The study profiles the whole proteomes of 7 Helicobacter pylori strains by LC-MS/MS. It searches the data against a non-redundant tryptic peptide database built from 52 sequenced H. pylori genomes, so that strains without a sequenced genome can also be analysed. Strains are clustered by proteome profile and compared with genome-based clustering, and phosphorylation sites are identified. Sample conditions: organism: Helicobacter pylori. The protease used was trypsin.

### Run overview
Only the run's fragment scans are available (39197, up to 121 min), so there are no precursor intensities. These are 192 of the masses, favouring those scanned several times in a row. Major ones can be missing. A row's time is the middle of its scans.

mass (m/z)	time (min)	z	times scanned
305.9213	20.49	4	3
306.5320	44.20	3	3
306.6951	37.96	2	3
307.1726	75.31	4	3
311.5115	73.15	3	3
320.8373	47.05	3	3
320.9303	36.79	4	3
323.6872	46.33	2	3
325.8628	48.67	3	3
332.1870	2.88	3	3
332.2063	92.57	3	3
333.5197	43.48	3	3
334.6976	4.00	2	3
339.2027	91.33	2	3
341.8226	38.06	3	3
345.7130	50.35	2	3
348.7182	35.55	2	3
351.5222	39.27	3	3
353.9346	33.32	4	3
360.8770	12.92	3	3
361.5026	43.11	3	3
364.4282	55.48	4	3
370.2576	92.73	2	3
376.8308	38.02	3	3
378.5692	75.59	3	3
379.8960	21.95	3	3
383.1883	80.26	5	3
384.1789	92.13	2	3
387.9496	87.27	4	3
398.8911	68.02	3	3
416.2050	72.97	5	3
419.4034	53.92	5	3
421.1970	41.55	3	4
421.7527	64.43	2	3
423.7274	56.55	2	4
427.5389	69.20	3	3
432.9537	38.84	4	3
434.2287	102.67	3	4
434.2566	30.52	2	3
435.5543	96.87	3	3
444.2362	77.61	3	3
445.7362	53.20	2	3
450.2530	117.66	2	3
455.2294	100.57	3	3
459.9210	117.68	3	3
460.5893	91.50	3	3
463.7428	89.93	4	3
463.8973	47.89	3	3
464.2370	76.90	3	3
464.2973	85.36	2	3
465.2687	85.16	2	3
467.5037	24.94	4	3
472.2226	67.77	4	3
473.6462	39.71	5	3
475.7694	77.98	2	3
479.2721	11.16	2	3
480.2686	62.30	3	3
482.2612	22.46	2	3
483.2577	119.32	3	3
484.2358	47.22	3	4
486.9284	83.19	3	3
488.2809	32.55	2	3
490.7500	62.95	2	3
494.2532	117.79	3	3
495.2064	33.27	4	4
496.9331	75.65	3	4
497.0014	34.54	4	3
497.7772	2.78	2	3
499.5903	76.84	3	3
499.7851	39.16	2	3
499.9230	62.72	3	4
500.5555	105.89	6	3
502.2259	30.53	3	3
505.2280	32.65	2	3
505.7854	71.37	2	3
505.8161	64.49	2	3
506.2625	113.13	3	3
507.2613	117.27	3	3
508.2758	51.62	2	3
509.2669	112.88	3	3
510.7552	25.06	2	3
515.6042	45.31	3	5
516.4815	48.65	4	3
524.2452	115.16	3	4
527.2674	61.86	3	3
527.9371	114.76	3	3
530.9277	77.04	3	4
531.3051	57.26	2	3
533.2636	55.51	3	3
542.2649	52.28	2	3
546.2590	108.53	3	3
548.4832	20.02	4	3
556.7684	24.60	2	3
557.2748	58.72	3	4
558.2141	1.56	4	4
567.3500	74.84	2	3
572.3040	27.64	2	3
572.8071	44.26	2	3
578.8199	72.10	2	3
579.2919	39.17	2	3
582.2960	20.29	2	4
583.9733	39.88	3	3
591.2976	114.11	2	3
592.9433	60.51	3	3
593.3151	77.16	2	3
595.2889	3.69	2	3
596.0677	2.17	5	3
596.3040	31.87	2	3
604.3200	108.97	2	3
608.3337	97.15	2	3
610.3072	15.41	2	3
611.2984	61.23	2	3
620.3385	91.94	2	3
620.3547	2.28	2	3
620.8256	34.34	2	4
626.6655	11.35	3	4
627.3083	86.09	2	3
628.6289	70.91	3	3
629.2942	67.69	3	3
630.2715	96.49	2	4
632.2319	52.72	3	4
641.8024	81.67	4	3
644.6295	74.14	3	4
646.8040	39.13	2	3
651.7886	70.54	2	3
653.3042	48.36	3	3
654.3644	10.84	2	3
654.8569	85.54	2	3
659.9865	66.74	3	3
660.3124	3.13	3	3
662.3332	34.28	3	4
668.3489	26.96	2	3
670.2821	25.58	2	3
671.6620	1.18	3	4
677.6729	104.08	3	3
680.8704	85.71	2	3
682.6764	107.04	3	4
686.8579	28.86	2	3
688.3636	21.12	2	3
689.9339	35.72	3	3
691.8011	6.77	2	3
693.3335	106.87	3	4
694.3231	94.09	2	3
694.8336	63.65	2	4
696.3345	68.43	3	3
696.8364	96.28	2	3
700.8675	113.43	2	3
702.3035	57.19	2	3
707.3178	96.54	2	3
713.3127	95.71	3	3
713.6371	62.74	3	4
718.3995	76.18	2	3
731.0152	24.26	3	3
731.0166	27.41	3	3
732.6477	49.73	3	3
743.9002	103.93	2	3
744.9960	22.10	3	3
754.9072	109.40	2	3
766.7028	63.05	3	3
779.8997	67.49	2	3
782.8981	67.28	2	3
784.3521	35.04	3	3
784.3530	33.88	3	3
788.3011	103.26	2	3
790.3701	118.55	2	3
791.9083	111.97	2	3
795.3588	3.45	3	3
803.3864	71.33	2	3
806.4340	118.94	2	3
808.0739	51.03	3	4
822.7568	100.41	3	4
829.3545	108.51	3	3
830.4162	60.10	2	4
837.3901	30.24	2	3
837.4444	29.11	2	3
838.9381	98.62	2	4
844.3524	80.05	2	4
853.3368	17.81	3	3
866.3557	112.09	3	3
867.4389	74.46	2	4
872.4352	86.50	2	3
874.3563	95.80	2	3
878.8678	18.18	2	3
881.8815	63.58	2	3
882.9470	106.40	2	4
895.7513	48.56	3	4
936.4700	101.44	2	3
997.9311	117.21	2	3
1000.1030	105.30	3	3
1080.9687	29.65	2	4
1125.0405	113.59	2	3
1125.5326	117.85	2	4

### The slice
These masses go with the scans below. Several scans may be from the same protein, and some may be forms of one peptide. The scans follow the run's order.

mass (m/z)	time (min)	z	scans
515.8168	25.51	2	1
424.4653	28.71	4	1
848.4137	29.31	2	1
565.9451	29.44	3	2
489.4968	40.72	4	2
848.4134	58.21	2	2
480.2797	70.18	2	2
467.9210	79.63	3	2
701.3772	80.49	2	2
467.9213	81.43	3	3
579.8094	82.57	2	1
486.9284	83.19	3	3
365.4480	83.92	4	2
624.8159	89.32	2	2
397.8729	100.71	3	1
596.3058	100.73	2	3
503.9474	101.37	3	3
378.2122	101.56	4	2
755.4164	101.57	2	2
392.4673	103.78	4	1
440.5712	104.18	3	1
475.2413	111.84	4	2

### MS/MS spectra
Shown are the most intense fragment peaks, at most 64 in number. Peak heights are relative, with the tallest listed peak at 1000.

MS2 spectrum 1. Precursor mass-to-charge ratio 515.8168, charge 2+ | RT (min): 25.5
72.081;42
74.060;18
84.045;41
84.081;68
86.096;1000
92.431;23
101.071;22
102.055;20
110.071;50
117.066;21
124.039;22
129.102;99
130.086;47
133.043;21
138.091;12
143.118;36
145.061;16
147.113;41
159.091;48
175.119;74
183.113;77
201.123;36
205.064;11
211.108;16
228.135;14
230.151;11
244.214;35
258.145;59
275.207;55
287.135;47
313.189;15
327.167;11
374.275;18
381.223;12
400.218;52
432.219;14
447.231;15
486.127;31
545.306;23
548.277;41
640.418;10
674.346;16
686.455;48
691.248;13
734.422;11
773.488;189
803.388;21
Candidate: SGISAQLVKK 0.99
Assignments:
147.113,y1
275.207,y2
374.275,y3
686.455,y6
773.488,y7
145.061,b2
258.145,b3
129.102,y1-H2O
130.086,y1-NH3
327.167,b4-H2O
117.066,a2
230.151,a3
183.113,internal IS-H2O
201.123,internal IS
287.135,internal SAQ
313.189,internal AQL
400.218,internal ISAQ
72.081,imm V
84.045,imm Q-NH3
84.081,imm K-NH3
86.096,imm L/I
101.071,imm Q

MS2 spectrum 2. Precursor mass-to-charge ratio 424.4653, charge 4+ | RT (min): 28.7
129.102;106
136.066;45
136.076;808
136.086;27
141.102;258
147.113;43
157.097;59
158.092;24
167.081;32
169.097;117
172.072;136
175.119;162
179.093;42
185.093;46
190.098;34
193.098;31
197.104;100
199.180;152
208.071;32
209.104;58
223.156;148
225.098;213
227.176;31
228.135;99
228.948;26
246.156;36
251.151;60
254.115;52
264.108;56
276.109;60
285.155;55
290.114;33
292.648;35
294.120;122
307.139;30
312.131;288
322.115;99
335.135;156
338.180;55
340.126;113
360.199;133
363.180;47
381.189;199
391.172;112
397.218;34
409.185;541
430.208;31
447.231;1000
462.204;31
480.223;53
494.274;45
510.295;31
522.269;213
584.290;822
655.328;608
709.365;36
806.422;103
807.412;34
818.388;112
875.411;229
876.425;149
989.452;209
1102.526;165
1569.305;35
Candidate: APSSHIINGYAHSNAR 0.99
Assignments:
175.119,y1
246.156,y2
360.199,y3
447.231,y4
584.290,y5
292.648,y5++
655.328,y6
818.388,y7
875.411,y8
989.452,y9
169.097,b2
480.223,b5
158.092,y1-NH3
430.208,y4-NH3
141.102,a2
228.135,a3
157.097,internal PS-CO
167.081,internal PS-H2O
172.072,internal NG
185.093,internal PS
197.104,internal SH-CO
199.180,internal II-CO
209.104,internal AH
223.156,internal HI-CO
225.098,internal SH
227.176,internal II
251.151,internal HI
285.155,internal ING
294.120,internal SSH-H2O
312.131,internal SSH
335.135,internal NGY
338.180,internal SHI
409.185,internal PSSH
522.269,internal PSSHI
136.076,imm Y

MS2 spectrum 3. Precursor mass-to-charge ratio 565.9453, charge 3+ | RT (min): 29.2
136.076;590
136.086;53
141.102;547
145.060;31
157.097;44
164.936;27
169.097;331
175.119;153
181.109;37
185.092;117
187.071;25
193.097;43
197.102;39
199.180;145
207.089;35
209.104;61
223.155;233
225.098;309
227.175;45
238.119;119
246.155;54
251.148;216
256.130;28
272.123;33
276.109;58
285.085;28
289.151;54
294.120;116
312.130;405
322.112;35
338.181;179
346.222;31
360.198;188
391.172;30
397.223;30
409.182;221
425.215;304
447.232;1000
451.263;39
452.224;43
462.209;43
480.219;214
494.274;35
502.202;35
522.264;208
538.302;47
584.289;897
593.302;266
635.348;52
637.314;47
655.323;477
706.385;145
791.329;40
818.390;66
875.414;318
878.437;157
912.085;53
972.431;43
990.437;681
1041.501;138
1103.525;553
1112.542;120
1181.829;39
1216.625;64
Compared with scan 2, this peptide measures about 0.98 Da heavier. The peaks in common include that scan's y1, y2, y3, y4, y5, y6, y7 and y8. Shifted by that mass: scan 2's y9 to 990.437.
Candidate: APSSHIIN(deam)GYAHSNAR 0.99
Assignments:
175.119,y1
246.155,y2
360.198,y3
447.232,y4
584.289,y5
655.323,y6
818.390,y7
875.414,y8
990.437,y9
1103.525,y10
169.097,b2
256.130,b3
480.219,b5
593.302,b6
706.385,b7
878.437,b9
1041.501,b10
1112.542,b11
637.314,y6-H2O
972.431,y9-H2O
238.119,b3-H2O
462.209,b5-H2O
141.102,a2
452.224,a5
157.097,internal PS-CO
181.109,internal AH-CO
185.092,internal PS
197.102,internal SH-CO
199.180,internal II-CO
207.089,internal SH-H2O
209.104,internal AH
223.155,internal HI-CO
225.098,internal SH
227.175,internal II
251.148,internal HI
272.123,internal PSS
294.120,internal SSH-H2O
312.130,internal SSH
338.181,internal SHI
409.182,internal PSSH
425.215,internal SSHI
451.263,internal SHII
522.264,internal PSSHI
635.348,internal PSSHII
136.076,imm Y

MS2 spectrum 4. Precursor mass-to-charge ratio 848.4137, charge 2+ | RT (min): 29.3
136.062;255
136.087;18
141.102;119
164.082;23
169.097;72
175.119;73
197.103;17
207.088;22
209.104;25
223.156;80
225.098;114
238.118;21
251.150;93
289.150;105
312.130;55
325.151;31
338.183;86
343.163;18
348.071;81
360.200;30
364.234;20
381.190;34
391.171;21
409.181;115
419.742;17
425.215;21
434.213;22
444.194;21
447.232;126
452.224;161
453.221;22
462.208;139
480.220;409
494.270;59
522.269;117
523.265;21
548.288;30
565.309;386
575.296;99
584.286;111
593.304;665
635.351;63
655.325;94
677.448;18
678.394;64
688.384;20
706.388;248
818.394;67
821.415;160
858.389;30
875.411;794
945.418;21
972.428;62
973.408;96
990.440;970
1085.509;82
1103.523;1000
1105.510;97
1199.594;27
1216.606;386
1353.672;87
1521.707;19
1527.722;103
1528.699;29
Same neutral mass as scan 3, at another charge and at about the same time. The peaks in common include scan 3's y3, y4, y5, y6, y7, y8, y9 and y10.
Candidate: APSSHIIN(deam)GYAHSNAR 0.99
Assignments:
175.119,y1
360.200,y3
447.232,y4
584.286,y5
655.325,y6
818.394,y7
875.411,y8
990.440,y9
1103.523,y10
1216.606,y11
1353.672,y12
1527.722,y14
169.097,b2
343.163,b4
480.220,b5
593.304,b6
706.388,b7
821.415,b8
1521.707,b15
858.389,y8-NH3
972.428,y9-H2O
973.408,y9-NH3
1085.509,y10-H2O
238.118,b3-H2O
325.151,b4-H2O
462.208,b5-H2O
575.296,b6-H2O
141.102,a2
452.224,a5
565.309,a6
678.394,a7
197.103,internal SH-CO
207.088,internal SH-H2O
209.104,internal AH
223.156,internal HI-CO
225.098,internal SH
251.150,internal HI
312.130,internal SSH
338.183,internal SHI
364.234,internal HII
409.181,internal PSSH
425.215,internal SSHI
522.269,internal PSSHI
635.351,internal PSSHII

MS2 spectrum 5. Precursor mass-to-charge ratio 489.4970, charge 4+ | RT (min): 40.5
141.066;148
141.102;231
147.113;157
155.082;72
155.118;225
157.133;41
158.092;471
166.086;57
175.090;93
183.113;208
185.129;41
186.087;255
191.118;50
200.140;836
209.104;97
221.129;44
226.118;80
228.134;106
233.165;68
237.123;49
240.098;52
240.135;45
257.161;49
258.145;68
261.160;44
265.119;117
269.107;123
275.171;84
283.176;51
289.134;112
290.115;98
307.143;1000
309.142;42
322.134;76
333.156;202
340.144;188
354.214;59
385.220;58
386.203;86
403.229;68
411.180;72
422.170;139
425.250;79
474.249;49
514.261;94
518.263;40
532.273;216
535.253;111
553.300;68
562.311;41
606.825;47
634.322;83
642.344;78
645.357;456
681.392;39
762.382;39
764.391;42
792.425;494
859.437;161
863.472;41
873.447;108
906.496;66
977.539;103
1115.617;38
Candidate: NIAMH(cam)AAAMKPQVLDC(cam)K 0.30 / (cam)-NIAMHAAAMKPQVLDC(cam)K 0.25 / NIAMHAAAMK(cam)PQVLDC(cam)K 0.10 / NIAM(cam)HAAAMKPQVLDC(cam)K 0.05 / something unlisted 0.30
Positional isomers that this scan does not fully resolve.
Assignments, assuming the first:
147.113,y1
307.143,y2
422.170,y3
535.253,y4
634.322,y5
762.382,y6
859.437,y7
228.134,b2
474.249,b13+++
289.134,y2-H2O
290.115,y2-NH3
200.140,a2
354.214,internal KPQ
553.300,internal PQVLD

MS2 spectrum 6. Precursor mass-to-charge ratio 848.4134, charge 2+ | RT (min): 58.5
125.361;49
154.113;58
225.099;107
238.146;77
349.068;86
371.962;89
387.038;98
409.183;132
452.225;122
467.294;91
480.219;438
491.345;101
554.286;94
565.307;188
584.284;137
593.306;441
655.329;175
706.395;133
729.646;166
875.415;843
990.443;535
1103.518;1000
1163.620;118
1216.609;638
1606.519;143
The same precursor as scan 4, but 29 min later. The peaks in common include that scan's b6, b7, y5, y6, y8, y9, y10 and y11.
Candidate: APSSHIIN(deam)GYAHSNAR 0.90
Assignments:
584.284,y5
655.329,y6
875.415,y8
990.443,y9
1103.518,y10
1216.609,y11
480.219,b5
593.306,b6
706.395,b7
452.225,a5
565.307,a6
225.099,internal SH
409.183,internal PSSH

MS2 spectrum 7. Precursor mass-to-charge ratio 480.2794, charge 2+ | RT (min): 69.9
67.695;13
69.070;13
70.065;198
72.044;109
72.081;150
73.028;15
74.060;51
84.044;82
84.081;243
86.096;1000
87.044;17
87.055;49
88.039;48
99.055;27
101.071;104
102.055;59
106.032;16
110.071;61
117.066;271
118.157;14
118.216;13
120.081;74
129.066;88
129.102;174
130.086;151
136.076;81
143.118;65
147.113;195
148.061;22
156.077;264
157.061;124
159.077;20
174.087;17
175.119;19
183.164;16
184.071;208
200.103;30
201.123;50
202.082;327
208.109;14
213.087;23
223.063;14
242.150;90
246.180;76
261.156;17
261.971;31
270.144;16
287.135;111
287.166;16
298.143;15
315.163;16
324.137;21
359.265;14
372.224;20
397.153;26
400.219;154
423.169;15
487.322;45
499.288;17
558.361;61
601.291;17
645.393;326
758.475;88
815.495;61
Candidate: (cam)-SGISAQLVK 0.85 / something unlisted 0.15
Assignments:
147.113,y1
246.180,y2
359.265,y3
487.322,y4
558.361,y5
645.393,y6
758.475,y7
815.495,y8
202.082,b2
315.163,b3
601.291,b6
129.102,y1-H2O
130.086,y1-NH3
184.071,b2-H2O
117.066,a1
174.087,a2
159.077,internal SA
200.103,internal AQ
201.123,internal IS
242.150,internal QL
287.135,internal SAQ
400.219,internal ISAQ
72.081,imm V
84.044,imm Q-NH3
84.081,imm K-NH3
86.096,imm L/I
101.071,imm Q

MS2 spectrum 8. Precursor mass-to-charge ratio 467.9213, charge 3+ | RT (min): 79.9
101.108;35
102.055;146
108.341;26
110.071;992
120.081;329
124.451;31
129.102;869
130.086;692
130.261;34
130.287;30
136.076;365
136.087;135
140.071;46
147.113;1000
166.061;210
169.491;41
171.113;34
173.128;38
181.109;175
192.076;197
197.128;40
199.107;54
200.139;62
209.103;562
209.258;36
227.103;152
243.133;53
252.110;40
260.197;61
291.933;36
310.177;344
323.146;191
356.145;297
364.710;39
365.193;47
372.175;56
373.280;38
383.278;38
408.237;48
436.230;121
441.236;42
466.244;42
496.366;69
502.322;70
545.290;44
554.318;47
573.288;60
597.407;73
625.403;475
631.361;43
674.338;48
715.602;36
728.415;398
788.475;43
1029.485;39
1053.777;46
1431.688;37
Candidate: AHNIHTPEELLK 0.99
Assignments:
147.113,y1
260.197,y2
373.280,y3
502.322,y4
631.361,y5
728.415,y6
364.710,y6++
209.103,b2
323.146,b3
436.230,b4
573.288,b5
674.338,b6
1029.485,b9
129.102,y1-H2O
130.086,y1-NH3
181.109,a2
408.237,a4
545.290,a5
171.113,internal TP-CO
199.107,internal TP
227.103,internal PE
243.133,internal EL
252.110,internal HN
356.145,internal PEE
365.193,internal HNI
372.175,internal EEL
466.244,internal NIHT
101.108,imm K
102.055,imm E
110.071,imm H

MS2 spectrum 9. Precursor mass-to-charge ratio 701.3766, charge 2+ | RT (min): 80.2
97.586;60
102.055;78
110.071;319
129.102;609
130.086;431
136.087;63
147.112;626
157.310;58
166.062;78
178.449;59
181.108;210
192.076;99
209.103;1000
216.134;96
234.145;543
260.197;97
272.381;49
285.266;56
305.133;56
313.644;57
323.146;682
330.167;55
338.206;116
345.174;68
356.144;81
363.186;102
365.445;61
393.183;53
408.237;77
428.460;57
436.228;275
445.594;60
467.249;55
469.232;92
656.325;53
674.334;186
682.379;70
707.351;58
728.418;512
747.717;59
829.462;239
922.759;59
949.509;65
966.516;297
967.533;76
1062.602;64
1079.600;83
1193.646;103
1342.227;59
The same neutral mass as scan 8, at another charge and at about the same time. The peaks in common include that scan's b2, b3, b4, b6, y1, y2 and y6.
Candidate: AHNIHTPEELLK 0.99
Assignments:
147.112,y1
260.197,y2
728.418,y6
829.462,y7
966.516,y8
1079.600,y9
1193.646,y10
209.103,b2
323.146,b3
436.228,b4
674.334,b6
129.102,y1-H2O
130.086,y1-NH3
949.509,y8-NH3
305.133,b3-H2O
656.325,b6-H2O
181.108,a2
356.144,internal PEE
102.055,imm E
110.071,imm H

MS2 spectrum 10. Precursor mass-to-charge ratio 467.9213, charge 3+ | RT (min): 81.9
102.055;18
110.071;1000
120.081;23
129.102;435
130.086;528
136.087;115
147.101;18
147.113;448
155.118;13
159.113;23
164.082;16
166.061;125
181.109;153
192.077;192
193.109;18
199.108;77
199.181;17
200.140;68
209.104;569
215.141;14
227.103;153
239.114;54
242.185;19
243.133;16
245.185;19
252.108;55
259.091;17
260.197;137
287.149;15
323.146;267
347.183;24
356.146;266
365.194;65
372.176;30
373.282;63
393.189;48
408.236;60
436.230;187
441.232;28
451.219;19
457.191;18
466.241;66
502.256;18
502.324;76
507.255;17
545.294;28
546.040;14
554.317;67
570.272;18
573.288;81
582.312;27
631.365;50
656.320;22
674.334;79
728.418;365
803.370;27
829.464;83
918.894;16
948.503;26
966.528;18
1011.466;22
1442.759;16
The same precursor as scan 8, but 2 min later. The peaks in common include scan 8's b5, b6, y1, y2, y3, y4, y5 and y6.
Candidate: AHNIHTPEELLK 0.99
Assignments:
147.113,y1
260.197,y2
373.282,y3
502.324,y4
631.365,y5
728.418,y6
829.464,y7
966.528,y8
209.104,b2
323.146,b3
436.230,b4
573.288,b5
287.149,b5++
674.334,b6
129.102,y1-H2O
130.086,y1-NH3
242.185,y2-H2O
948.503,y8-H2O
656.320,b6-H2O
1011.466,b9-H2O
181.109,a2
408.236,a4
545.294,a5
199.108,internal TP
215.141,internal EL-CO
227.103,internal PE
239.114,internal HT
243.133,internal EL
252.108,internal HN
259.091,internal EE
356.146,internal PEE
365.194,internal HNI
372.176,internal EEL
457.191,internal TPEE
466.241,internal NIHT
582.312,internal PEELL
102.055,imm E
110.071,imm H

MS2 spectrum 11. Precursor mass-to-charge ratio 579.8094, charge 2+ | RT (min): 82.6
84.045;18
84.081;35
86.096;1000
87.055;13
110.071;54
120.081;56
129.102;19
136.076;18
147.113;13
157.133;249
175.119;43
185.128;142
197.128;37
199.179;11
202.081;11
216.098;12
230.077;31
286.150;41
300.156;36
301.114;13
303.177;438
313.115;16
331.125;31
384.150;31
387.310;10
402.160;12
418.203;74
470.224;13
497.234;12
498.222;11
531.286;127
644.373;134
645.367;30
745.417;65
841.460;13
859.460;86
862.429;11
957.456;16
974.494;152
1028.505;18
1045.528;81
Candidate: IADNTLIDQR 0.99
Assignments:
175.119,y1
303.177,y2
418.203,y3
531.286,y4
644.373,y5
745.417,y6
859.460,y7
974.494,y8
1045.528,y9
185.128,b2
300.156,b3
286.150,y2-NH3
841.460,y7-H2O
957.456,y8-NH3
1028.505,y9-NH3
497.234,b5-H2O
498.222,b5-NH3
157.133,a2
202.081,internal DN-CO
216.098,internal NT
230.077,internal DN
301.114,internal ADN
313.115,internal DNT-H2O
331.125,internal DNT
402.160,internal ADNT
84.045,imm Q-NH3
86.096,imm L/I
87.055,imm N

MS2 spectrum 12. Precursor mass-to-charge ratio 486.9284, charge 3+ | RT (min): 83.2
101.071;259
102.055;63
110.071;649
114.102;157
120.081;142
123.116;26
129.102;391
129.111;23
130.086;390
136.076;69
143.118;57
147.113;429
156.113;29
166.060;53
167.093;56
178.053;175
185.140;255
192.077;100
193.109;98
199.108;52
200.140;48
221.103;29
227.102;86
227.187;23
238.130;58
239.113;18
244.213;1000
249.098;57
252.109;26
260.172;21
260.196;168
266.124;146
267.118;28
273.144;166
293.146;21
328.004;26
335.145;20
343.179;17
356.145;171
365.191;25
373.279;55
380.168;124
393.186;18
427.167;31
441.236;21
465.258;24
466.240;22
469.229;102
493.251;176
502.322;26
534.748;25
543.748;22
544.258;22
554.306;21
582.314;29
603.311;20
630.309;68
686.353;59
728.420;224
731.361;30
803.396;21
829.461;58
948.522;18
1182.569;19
Candidate: (cam)-AHNIHTPEELLK 0.50 / AH(cam)NIHTPEELLK 0.25 / something unlisted 0.25
Positional isomers that this scan does not fully resolve.
Assignments, assuming the first:
147.113,y1
260.196,y2
373.279,y3
502.322,y4
728.420,y6
829.461,y7
266.124,b2
380.168,b3
493.251,b4
630.309,b5
731.361,b6
543.748,b9++
129.102,y1-H2O
130.086,y1-NH3
948.522,y8-H2O
534.748,b9-H2O++
101.071,a1
238.130,a2
465.258,a4
199.108,internal TP
221.103,internal HT-H2O
227.102,internal PE
239.113,internal HT
252.109,internal HN
356.145,internal PEE
365.191,internal HNI
466.240,internal NIHT
469.229,internal PEEL
582.314,internal PEELL
102.055,imm E
110.071,imm H

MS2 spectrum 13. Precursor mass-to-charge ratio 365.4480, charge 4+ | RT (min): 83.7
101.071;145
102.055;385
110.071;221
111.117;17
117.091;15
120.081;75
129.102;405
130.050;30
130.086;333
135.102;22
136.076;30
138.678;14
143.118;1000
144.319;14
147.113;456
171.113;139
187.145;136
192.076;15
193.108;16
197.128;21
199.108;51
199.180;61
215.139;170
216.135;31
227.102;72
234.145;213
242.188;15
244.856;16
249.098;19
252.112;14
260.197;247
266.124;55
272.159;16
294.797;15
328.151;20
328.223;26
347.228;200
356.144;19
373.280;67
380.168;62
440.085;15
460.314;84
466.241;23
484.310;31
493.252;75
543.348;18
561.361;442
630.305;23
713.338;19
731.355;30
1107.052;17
Against scan 8, the neutral mass is about 57.02 Da heavier. The peaks in common include scan 8's y1, y2 and y3. Shifted by that mass: scan 8's b2 to 266.124, b3 to 380.168, b4 to 493.252, b5 to 630.305, b6 to 731.355.
Candidate: (cam)-AHNIHTPEELLK 0.60 / AH(cam)NIHTPEELLK 0.15 / something unlisted 0.25
Positional isomers that this scan does not fully resolve.
Assignments, assuming the first:
147.113,y1
260.197,y2
373.280,y3
187.145,y3++
266.124,b2
380.168,b3
493.252,b4
630.305,b5
731.355,b6
129.102,y1-H2O
130.086,y1-NH3
242.188,y2-H2O
484.310,y4-H2O
713.338,b6-H2O
101.071,a1
328.151,internal TPE
356.144,internal PEE
466.241,internal NIHT
102.055,imm E
110.071,imm H

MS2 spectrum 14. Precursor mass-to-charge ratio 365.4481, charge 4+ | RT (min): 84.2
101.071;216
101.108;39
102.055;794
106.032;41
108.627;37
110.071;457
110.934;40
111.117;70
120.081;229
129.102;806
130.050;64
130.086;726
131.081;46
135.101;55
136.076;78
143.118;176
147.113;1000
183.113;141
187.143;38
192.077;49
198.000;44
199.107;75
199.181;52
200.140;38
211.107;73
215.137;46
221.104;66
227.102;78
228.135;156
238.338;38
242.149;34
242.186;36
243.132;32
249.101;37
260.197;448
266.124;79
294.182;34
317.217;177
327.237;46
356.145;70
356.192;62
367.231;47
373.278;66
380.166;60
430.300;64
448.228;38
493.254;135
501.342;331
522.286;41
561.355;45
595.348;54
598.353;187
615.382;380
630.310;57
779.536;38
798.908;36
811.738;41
Compared with scan 8, this peptide measures about 57.02 Da heavier. Shared peaks include scan 8's y1, y2 and y3. Moved by the same mass: that scan's b2 to 266.124, b3 to 380.166, b4 to 493.254, b5 to 630.310.
Candidate: (cam)-AHNIHTPEELLK 0.55 / AH(cam)NIHTPEELLK 0.15 / something unlisted 0.30
Positional isomers that this scan does not fully resolve.
Assignments, assuming the first:
147.113,y1
260.197,y2
373.278,y3
187.143,y3++
266.124,b2
380.166,b3
493.254,b4
630.310,b5
129.102,y1-H2O
130.086,y1-NH3
242.186,y2-H2O
101.071,a1
356.145,internal PEE
101.108,imm K
102.055,imm E
110.071,imm H

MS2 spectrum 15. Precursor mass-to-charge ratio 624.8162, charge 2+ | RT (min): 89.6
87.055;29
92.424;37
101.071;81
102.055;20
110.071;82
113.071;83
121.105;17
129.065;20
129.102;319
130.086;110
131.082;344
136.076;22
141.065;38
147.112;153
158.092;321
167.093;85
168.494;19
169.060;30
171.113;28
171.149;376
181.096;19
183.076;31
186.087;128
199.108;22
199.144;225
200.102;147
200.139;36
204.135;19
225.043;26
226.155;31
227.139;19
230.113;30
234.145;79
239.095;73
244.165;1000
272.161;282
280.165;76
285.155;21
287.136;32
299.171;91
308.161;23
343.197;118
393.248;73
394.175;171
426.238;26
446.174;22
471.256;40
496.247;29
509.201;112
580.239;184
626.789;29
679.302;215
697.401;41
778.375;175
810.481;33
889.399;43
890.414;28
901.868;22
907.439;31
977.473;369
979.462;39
Candidate: (cam)-TIAQVVADC(cam)SK 0.65 / something unlisted 0.35
Assignments:
147.112,y1
234.145,y2
394.175,y3
509.201,y4
580.239,y5
679.302,y6
778.375,y7
977.473,y9
272.161,b2
343.197,b3
471.256,b4
129.102,y1-H2O
130.086,y1-NH3
889.399,y8-NH3
131.082,a1
244.165,a2
171.113,internal VA
171.149,internal VV-CO
199.144,internal VV
200.102,internal AQ
299.171,internal AQV
101.071,imm Q

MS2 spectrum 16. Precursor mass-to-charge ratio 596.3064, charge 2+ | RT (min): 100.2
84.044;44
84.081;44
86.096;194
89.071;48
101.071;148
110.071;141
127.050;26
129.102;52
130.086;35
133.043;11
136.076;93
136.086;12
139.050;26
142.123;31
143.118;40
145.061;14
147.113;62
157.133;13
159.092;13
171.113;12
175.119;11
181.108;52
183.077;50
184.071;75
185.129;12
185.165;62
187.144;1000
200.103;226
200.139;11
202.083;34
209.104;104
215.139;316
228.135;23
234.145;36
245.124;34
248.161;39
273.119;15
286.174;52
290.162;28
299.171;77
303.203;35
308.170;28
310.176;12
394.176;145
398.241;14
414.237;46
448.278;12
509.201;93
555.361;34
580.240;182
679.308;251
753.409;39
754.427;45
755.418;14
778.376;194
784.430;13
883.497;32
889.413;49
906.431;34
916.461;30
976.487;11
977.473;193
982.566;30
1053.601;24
Candidate: TIAQVVADC(cam)SK 0.99
Assignments:
147.113,y1
234.145,y2
394.176,y3
509.201,y4
580.240,y5
679.308,y6
778.376,y7
906.431,y8
977.473,y9
215.139,b2
286.174,b3
414.237,b4
129.102,y1-H2O
130.086,y1-NH3
889.413,y8-NH3
187.144,a2
143.118,internal VA-CO
157.133,internal IA-CO
171.113,internal VA
185.129,internal IA
200.103,internal AQ
200.139,internal QV-CO
228.135,internal QV
299.171,internal AQV
398.241,internal AQVV
84.044,imm Q-NH3
84.081,imm K-NH3
86.096,imm L/I
101.071,imm Q
133.043,imm C(cam)

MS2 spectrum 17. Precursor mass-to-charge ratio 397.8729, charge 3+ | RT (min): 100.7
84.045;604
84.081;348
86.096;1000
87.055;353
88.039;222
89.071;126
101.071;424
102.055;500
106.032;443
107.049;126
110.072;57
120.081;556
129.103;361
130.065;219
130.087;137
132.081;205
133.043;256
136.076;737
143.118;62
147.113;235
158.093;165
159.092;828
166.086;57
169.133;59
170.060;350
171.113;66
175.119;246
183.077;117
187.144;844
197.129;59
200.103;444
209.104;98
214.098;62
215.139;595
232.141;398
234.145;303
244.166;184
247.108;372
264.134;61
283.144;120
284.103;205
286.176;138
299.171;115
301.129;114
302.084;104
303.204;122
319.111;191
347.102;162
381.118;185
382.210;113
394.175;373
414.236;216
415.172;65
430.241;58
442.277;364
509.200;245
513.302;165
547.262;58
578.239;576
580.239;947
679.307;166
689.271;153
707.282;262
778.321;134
Same neutral mass as scan 16, in a different charge state and at about the same time. Recurring here: scan 16's b3, b4, y1, y2, y3, y4, y5 and y6.
Candidate: TIAQVVADC(cam)SK 0.99
Assignments:
147.113,y1
234.145,y2
394.175,y3
509.200,y4
580.239,y5
679.307,y6
215.139,b2
286.176,b3
414.236,b4
513.302,b5
129.103,y1-H2O
130.087,y1-NH3
197.129,b2-H2O
187.144,a2
299.171,internal AQV
347.102,internal ADC(cam)
84.045,imm Q-NH3
84.081,imm K-NH3
86.096,imm L/I
88.039,imm D
101.071,imm Q
133.043,imm C(cam)

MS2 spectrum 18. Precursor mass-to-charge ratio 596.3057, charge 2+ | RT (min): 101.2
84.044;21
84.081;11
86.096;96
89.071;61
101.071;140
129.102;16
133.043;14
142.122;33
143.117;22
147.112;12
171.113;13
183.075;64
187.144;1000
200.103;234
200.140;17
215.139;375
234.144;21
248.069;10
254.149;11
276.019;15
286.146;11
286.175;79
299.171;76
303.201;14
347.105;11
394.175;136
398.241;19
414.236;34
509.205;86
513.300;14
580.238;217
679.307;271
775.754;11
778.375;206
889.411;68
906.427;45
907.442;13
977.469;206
Same neutral mass as scan 17, at another charge. The peaks in common include scan 17's b4, b5, y1, y2, y3, y4, y5 and y6.
Candidate: TIAQVVADC(cam)SK 0.99
Assignments:
147.112,y1
234.144,y2
394.175,y3
509.205,y4
580.238,y5
679.307,y6
778.375,y7
906.427,y8
977.469,y9
215.139,b2
286.175,b3
414.236,b4
513.300,b5
129.102,y1-H2O
889.411,y8-NH3
187.144,a2
143.117,internal VA-CO
171.113,internal VA
200.103,internal AQ
248.069,internal C(cam)S
299.171,internal AQV
398.241,internal AQVV
84.044,imm Q-NH3
84.081,imm K-NH3
86.096,imm L/I
101.071,imm Q
133.043,imm C(cam)

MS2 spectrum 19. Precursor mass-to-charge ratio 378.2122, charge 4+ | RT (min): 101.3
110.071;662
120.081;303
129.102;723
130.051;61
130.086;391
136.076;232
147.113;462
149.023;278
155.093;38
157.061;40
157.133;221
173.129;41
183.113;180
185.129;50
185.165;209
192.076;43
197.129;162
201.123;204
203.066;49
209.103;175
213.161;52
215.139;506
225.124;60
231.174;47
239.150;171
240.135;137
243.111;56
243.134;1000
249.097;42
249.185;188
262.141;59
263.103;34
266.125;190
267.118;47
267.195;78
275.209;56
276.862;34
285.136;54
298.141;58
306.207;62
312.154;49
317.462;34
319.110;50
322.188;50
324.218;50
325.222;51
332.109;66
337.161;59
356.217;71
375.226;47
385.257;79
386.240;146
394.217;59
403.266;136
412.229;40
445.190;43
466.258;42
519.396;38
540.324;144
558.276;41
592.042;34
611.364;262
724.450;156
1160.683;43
Candidate: IELSDEVLAHQKK 0.99
Assignments:
147.113,y1
275.209,y2
403.266,y3
540.324,y4
611.364,y5
724.450,y6
466.258,y12+++
243.134,b2
356.217,b3
558.276,b5
129.102,y1-H2O
130.086,y1-NH3
385.257,y3-H2O
386.240,y3-NH3
225.124,b2-H2O
215.139,a2
157.133,internal LA-CO
173.129,internal LS-CO
183.113,internal LS-H2O
185.129,internal LA
185.165,internal VL-CO
201.123,internal LS
203.066,internal SD
209.103,internal AH
213.161,internal VL
266.125,internal HQ
322.188,internal LAH
332.109,internal SDE
337.161,internal AHQ
394.217,internal HQK
445.190,internal ELSD
110.071,imm H

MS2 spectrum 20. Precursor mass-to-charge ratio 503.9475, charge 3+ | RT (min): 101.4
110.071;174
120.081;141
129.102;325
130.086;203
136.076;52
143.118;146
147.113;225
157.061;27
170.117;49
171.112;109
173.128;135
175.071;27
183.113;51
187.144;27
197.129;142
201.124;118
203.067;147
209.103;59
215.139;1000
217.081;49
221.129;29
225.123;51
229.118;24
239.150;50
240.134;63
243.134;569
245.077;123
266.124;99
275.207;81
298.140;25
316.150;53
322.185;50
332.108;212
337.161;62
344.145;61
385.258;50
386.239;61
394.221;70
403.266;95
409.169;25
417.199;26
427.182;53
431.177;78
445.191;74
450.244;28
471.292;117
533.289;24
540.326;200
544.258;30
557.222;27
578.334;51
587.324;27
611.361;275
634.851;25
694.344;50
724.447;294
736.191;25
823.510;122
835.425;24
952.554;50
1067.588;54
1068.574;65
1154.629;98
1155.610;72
Same neutral mass as scan 19, in a different charge state and at about the same time. Recurring here: scan 19's b2, y1, y2, y3, y4, y5 and y6.
Candidate: IELSDEVLAHQKK 0.99
Assignments:
147.113,y1
275.207,y2
403.266,y3
540.326,y4
611.361,y5
724.447,y6
823.510,y7
952.554,y8
1067.588,y9
1154.629,y10
243.134,b2
129.102,y1-H2O
130.086,y1-NH3
385.258,y3-H2O
386.239,y3-NH3
225.123,b2-H2O
215.139,a2
173.128,internal LS-CO
175.071,internal SD-CO
183.113,internal LS-H2O
201.124,internal LS
203.067,internal SD
209.103,internal AH
217.081,internal DE-CO
229.118,internal EV
245.077,internal DE
266.124,internal HQ
298.140,internal LSD-H2O
316.150,internal LSD
322.185,internal LAH
332.108,internal SDE
337.161,internal AHQ
344.145,internal DEV
394.221,internal HQK
431.177,internal SDEV
445.191,internal ELSD
450.244,internal LAHQ
110.071,imm H

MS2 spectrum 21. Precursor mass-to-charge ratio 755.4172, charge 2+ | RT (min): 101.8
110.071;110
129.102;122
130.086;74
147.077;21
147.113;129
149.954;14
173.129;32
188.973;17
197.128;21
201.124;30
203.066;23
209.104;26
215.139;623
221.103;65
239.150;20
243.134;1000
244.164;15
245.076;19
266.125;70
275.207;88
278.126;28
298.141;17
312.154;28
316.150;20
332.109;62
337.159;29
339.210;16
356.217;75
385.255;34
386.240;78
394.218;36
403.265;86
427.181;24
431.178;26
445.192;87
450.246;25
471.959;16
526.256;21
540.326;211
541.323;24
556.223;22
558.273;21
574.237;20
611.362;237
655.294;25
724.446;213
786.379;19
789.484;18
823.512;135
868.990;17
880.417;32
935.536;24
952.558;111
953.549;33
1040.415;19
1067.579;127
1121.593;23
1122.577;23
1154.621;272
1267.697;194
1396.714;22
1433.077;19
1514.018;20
Same neutral mass as scan 19, in a different charge state. The peaks in common include scan 19's b3, b5, y1, y2, y3, y4, y5 and y6.
Candidate: IELSDEVLAHQKK 0.99
Assignments:
147.113,y1
275.207,y2
403.265,y3
540.326,y4
611.362,y5
724.446,y6
823.512,y7
952.558,y8
1067.579,y9
1154.621,y10
1267.697,y11
243.134,b2
356.217,b3
558.273,b5
786.379,b7
129.102,y1-H2O
130.086,y1-NH3
385.255,y3-H2O
386.240,y3-NH3
935.536,y8-NH3
215.139,a2
173.129,internal LS-CO
201.124,internal LS
203.066,internal SD
209.104,internal AH
245.076,internal DE
266.125,internal HQ
298.141,internal LSD-H2O
316.150,internal LSD
332.109,internal SDE
337.159,internal AHQ
394.218,internal HQK
431.178,internal SDEV
445.192,internal ELSD
450.246,internal LAHQ
110.071,imm H

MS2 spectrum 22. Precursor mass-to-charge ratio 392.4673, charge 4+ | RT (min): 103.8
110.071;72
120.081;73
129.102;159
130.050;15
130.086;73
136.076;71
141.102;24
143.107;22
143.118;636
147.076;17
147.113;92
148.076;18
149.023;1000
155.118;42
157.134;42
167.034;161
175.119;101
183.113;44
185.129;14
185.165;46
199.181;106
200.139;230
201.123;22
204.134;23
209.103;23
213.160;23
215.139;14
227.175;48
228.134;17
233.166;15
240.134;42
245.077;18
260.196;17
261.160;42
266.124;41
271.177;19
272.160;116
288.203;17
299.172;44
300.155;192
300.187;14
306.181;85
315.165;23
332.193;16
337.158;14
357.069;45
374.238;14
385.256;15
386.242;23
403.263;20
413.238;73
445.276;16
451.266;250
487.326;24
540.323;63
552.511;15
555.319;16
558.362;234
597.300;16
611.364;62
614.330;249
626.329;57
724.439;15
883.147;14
Compared with scan 20, the neutral mass is about 57.02 Da heavier. The peaks in common include scan 20's y1, y3, y4, y5 and y6. Shifted by that mass: scan 20's b2 to 300.155.
Candidate: (cam)-IELSDEVLAHQKK 0.65 / IE(cam)LSDEVLAHQKK 0.05 / something unlisted 0.30
Positional isomers that this scan does not fully resolve.
Assignments, assuming the first:
147.113,y1
403.263,y3
540.323,y4
611.364,y5
306.181,y5++
724.439,y6
300.155,b2
413.238,b3
129.102,y1-H2O
130.086,y1-NH3
385.256,y3-H2O
386.242,y3-NH3
143.118,a1
272.160,a2
337.158,internal AHQ
110.071,imm H

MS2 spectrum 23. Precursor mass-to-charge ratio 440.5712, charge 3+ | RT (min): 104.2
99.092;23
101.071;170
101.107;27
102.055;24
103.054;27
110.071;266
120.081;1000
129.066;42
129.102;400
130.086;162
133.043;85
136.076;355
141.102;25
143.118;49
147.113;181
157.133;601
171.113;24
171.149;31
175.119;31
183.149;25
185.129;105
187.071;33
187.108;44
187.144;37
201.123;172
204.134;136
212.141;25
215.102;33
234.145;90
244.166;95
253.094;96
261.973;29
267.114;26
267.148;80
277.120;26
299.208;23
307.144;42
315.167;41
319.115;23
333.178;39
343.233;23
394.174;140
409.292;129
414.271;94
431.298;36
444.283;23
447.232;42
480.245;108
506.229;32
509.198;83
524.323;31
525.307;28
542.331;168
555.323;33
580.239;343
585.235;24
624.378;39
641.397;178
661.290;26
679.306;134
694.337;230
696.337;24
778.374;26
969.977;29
Against scan 16, the neutral mass is about 128.09 Da heavier. The peaks in common include scan 16's y1, y2, y3, y4, y5, y6 and y7. Shifted by that mass: scan 16's b2 to 343.233 (b3 here), b3 to 414.271 (b4 here), b4 to 542.331 (b5 here).
Candidate: KTIAQVVADC(cam)SK 0.99
Assignments:
147.113,y1
234.145,y2
394.174,y3
509.198,y4
580.239,y5
679.306,y6
778.374,y7
343.233,b3
414.271,b4
542.331,b5
641.397,b6
129.102,y1-H2O
130.086,y1-NH3
661.290,y6-H2O
212.141,b2-H2O
524.323,b5-H2O
525.307,b5-NH3
624.378,b6-NH3
101.107,a1
101.071,imm Q
133.043,imm C(cam)

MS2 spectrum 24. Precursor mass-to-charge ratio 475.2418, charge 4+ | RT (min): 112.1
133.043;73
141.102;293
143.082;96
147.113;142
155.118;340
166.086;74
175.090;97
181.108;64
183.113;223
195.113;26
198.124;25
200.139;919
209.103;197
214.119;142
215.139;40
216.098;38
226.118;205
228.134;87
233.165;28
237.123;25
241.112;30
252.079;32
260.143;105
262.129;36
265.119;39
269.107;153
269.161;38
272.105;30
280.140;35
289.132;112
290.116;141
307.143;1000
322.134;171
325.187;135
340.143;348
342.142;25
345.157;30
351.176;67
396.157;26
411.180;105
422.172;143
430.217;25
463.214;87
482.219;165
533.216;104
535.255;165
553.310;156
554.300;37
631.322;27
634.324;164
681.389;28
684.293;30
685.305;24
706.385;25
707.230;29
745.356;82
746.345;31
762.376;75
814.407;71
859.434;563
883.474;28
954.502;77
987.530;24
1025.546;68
Candidate: NIAMHAAAMKPQVLDC(cam)K 0.99
Assignments:
147.113,y1
307.143,y2
422.172,y3
535.255,y4
634.324,y5
762.376,y6
859.434,y7
987.530,y8
228.134,b2
289.132,y2-H2O
290.116,y2-NH3
745.356,y6-NH3
200.139,a2
143.082,internal AA
181.108,internal HA-CO
198.124,internal PQ-CO
209.103,internal HA
214.119,internal AAA
226.118,internal PQ
241.112,internal MH-CO
260.143,internal MK
269.107,internal MH
280.140,internal HAA
325.187,internal PQV
340.143,internal AMH
345.157,internal AAAM
351.176,internal HAAA
411.180,internal AMHA
133.043,imm C(cam)

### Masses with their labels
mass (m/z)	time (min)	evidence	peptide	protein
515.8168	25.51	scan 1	SGISAQLVKK	tsf
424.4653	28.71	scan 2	APSSHIINGYAHSNAR	tsf
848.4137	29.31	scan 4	APSSHIIN(deam)GYAHSNAR	tsf
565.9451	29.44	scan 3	APSSHIIN(deam)GYAHSNAR	tsf
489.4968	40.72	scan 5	NIAMH(cam)AAAMKPQVLDC(cam)K (only a guess)	tsf, if the peptide is right
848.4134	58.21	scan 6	APSSHIIN(deam)GYAHSNAR	tsf
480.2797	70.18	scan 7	(cam)-SGISAQLVK	tsf
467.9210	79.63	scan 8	AHNIHTPEELLK	a variant or close relative of tsf
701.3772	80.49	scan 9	AHNIHTPEELLK	a variant or close relative of tsf
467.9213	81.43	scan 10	AHNIHTPEELLK	a variant or close relative of tsf
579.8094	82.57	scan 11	IADNTLIDQR	tsf
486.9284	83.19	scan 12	(cam)-AHNIHTPEELLK (only a guess)	a variant or close relative of tsf, if the peptide is right
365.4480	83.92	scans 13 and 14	(cam)-AHNIHTPEELLK (uncertain)	a variant or close relative of tsf, if the peptide is right
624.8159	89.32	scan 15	(cam)-TIAQVVADC(cam)SK (uncertain)	tsf, if the peptide is right
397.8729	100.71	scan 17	TIAQVVADC(cam)SK	tsf
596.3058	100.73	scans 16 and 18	TIAQVVADC(cam)SK	tsf
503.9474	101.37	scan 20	IELSDEVLAHQKK	tsf
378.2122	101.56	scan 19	IELSDEVLAHQKK	tsf
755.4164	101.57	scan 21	IELSDEVLAHQKK	tsf
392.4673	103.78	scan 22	(cam)-IELSDEVLAHQKK (uncertain)	tsf, if the peptide is right
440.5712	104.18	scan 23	KTIAQVVADC(cam)SK	tsf
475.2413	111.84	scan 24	NIAMHAAAMKPQVLDC(cam)K	tsf

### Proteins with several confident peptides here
- Scans 1, 2, 3, 4, 6, 7, 8, 9, 10, 11, 16, 17, 18, 19, 20, 21, 23 and 24: 9 peptides of Elongation factor Ts (tsf, P55975) or of its close relatives. Scans 5, 12, 13, 14, 15 and 22 may belong here too.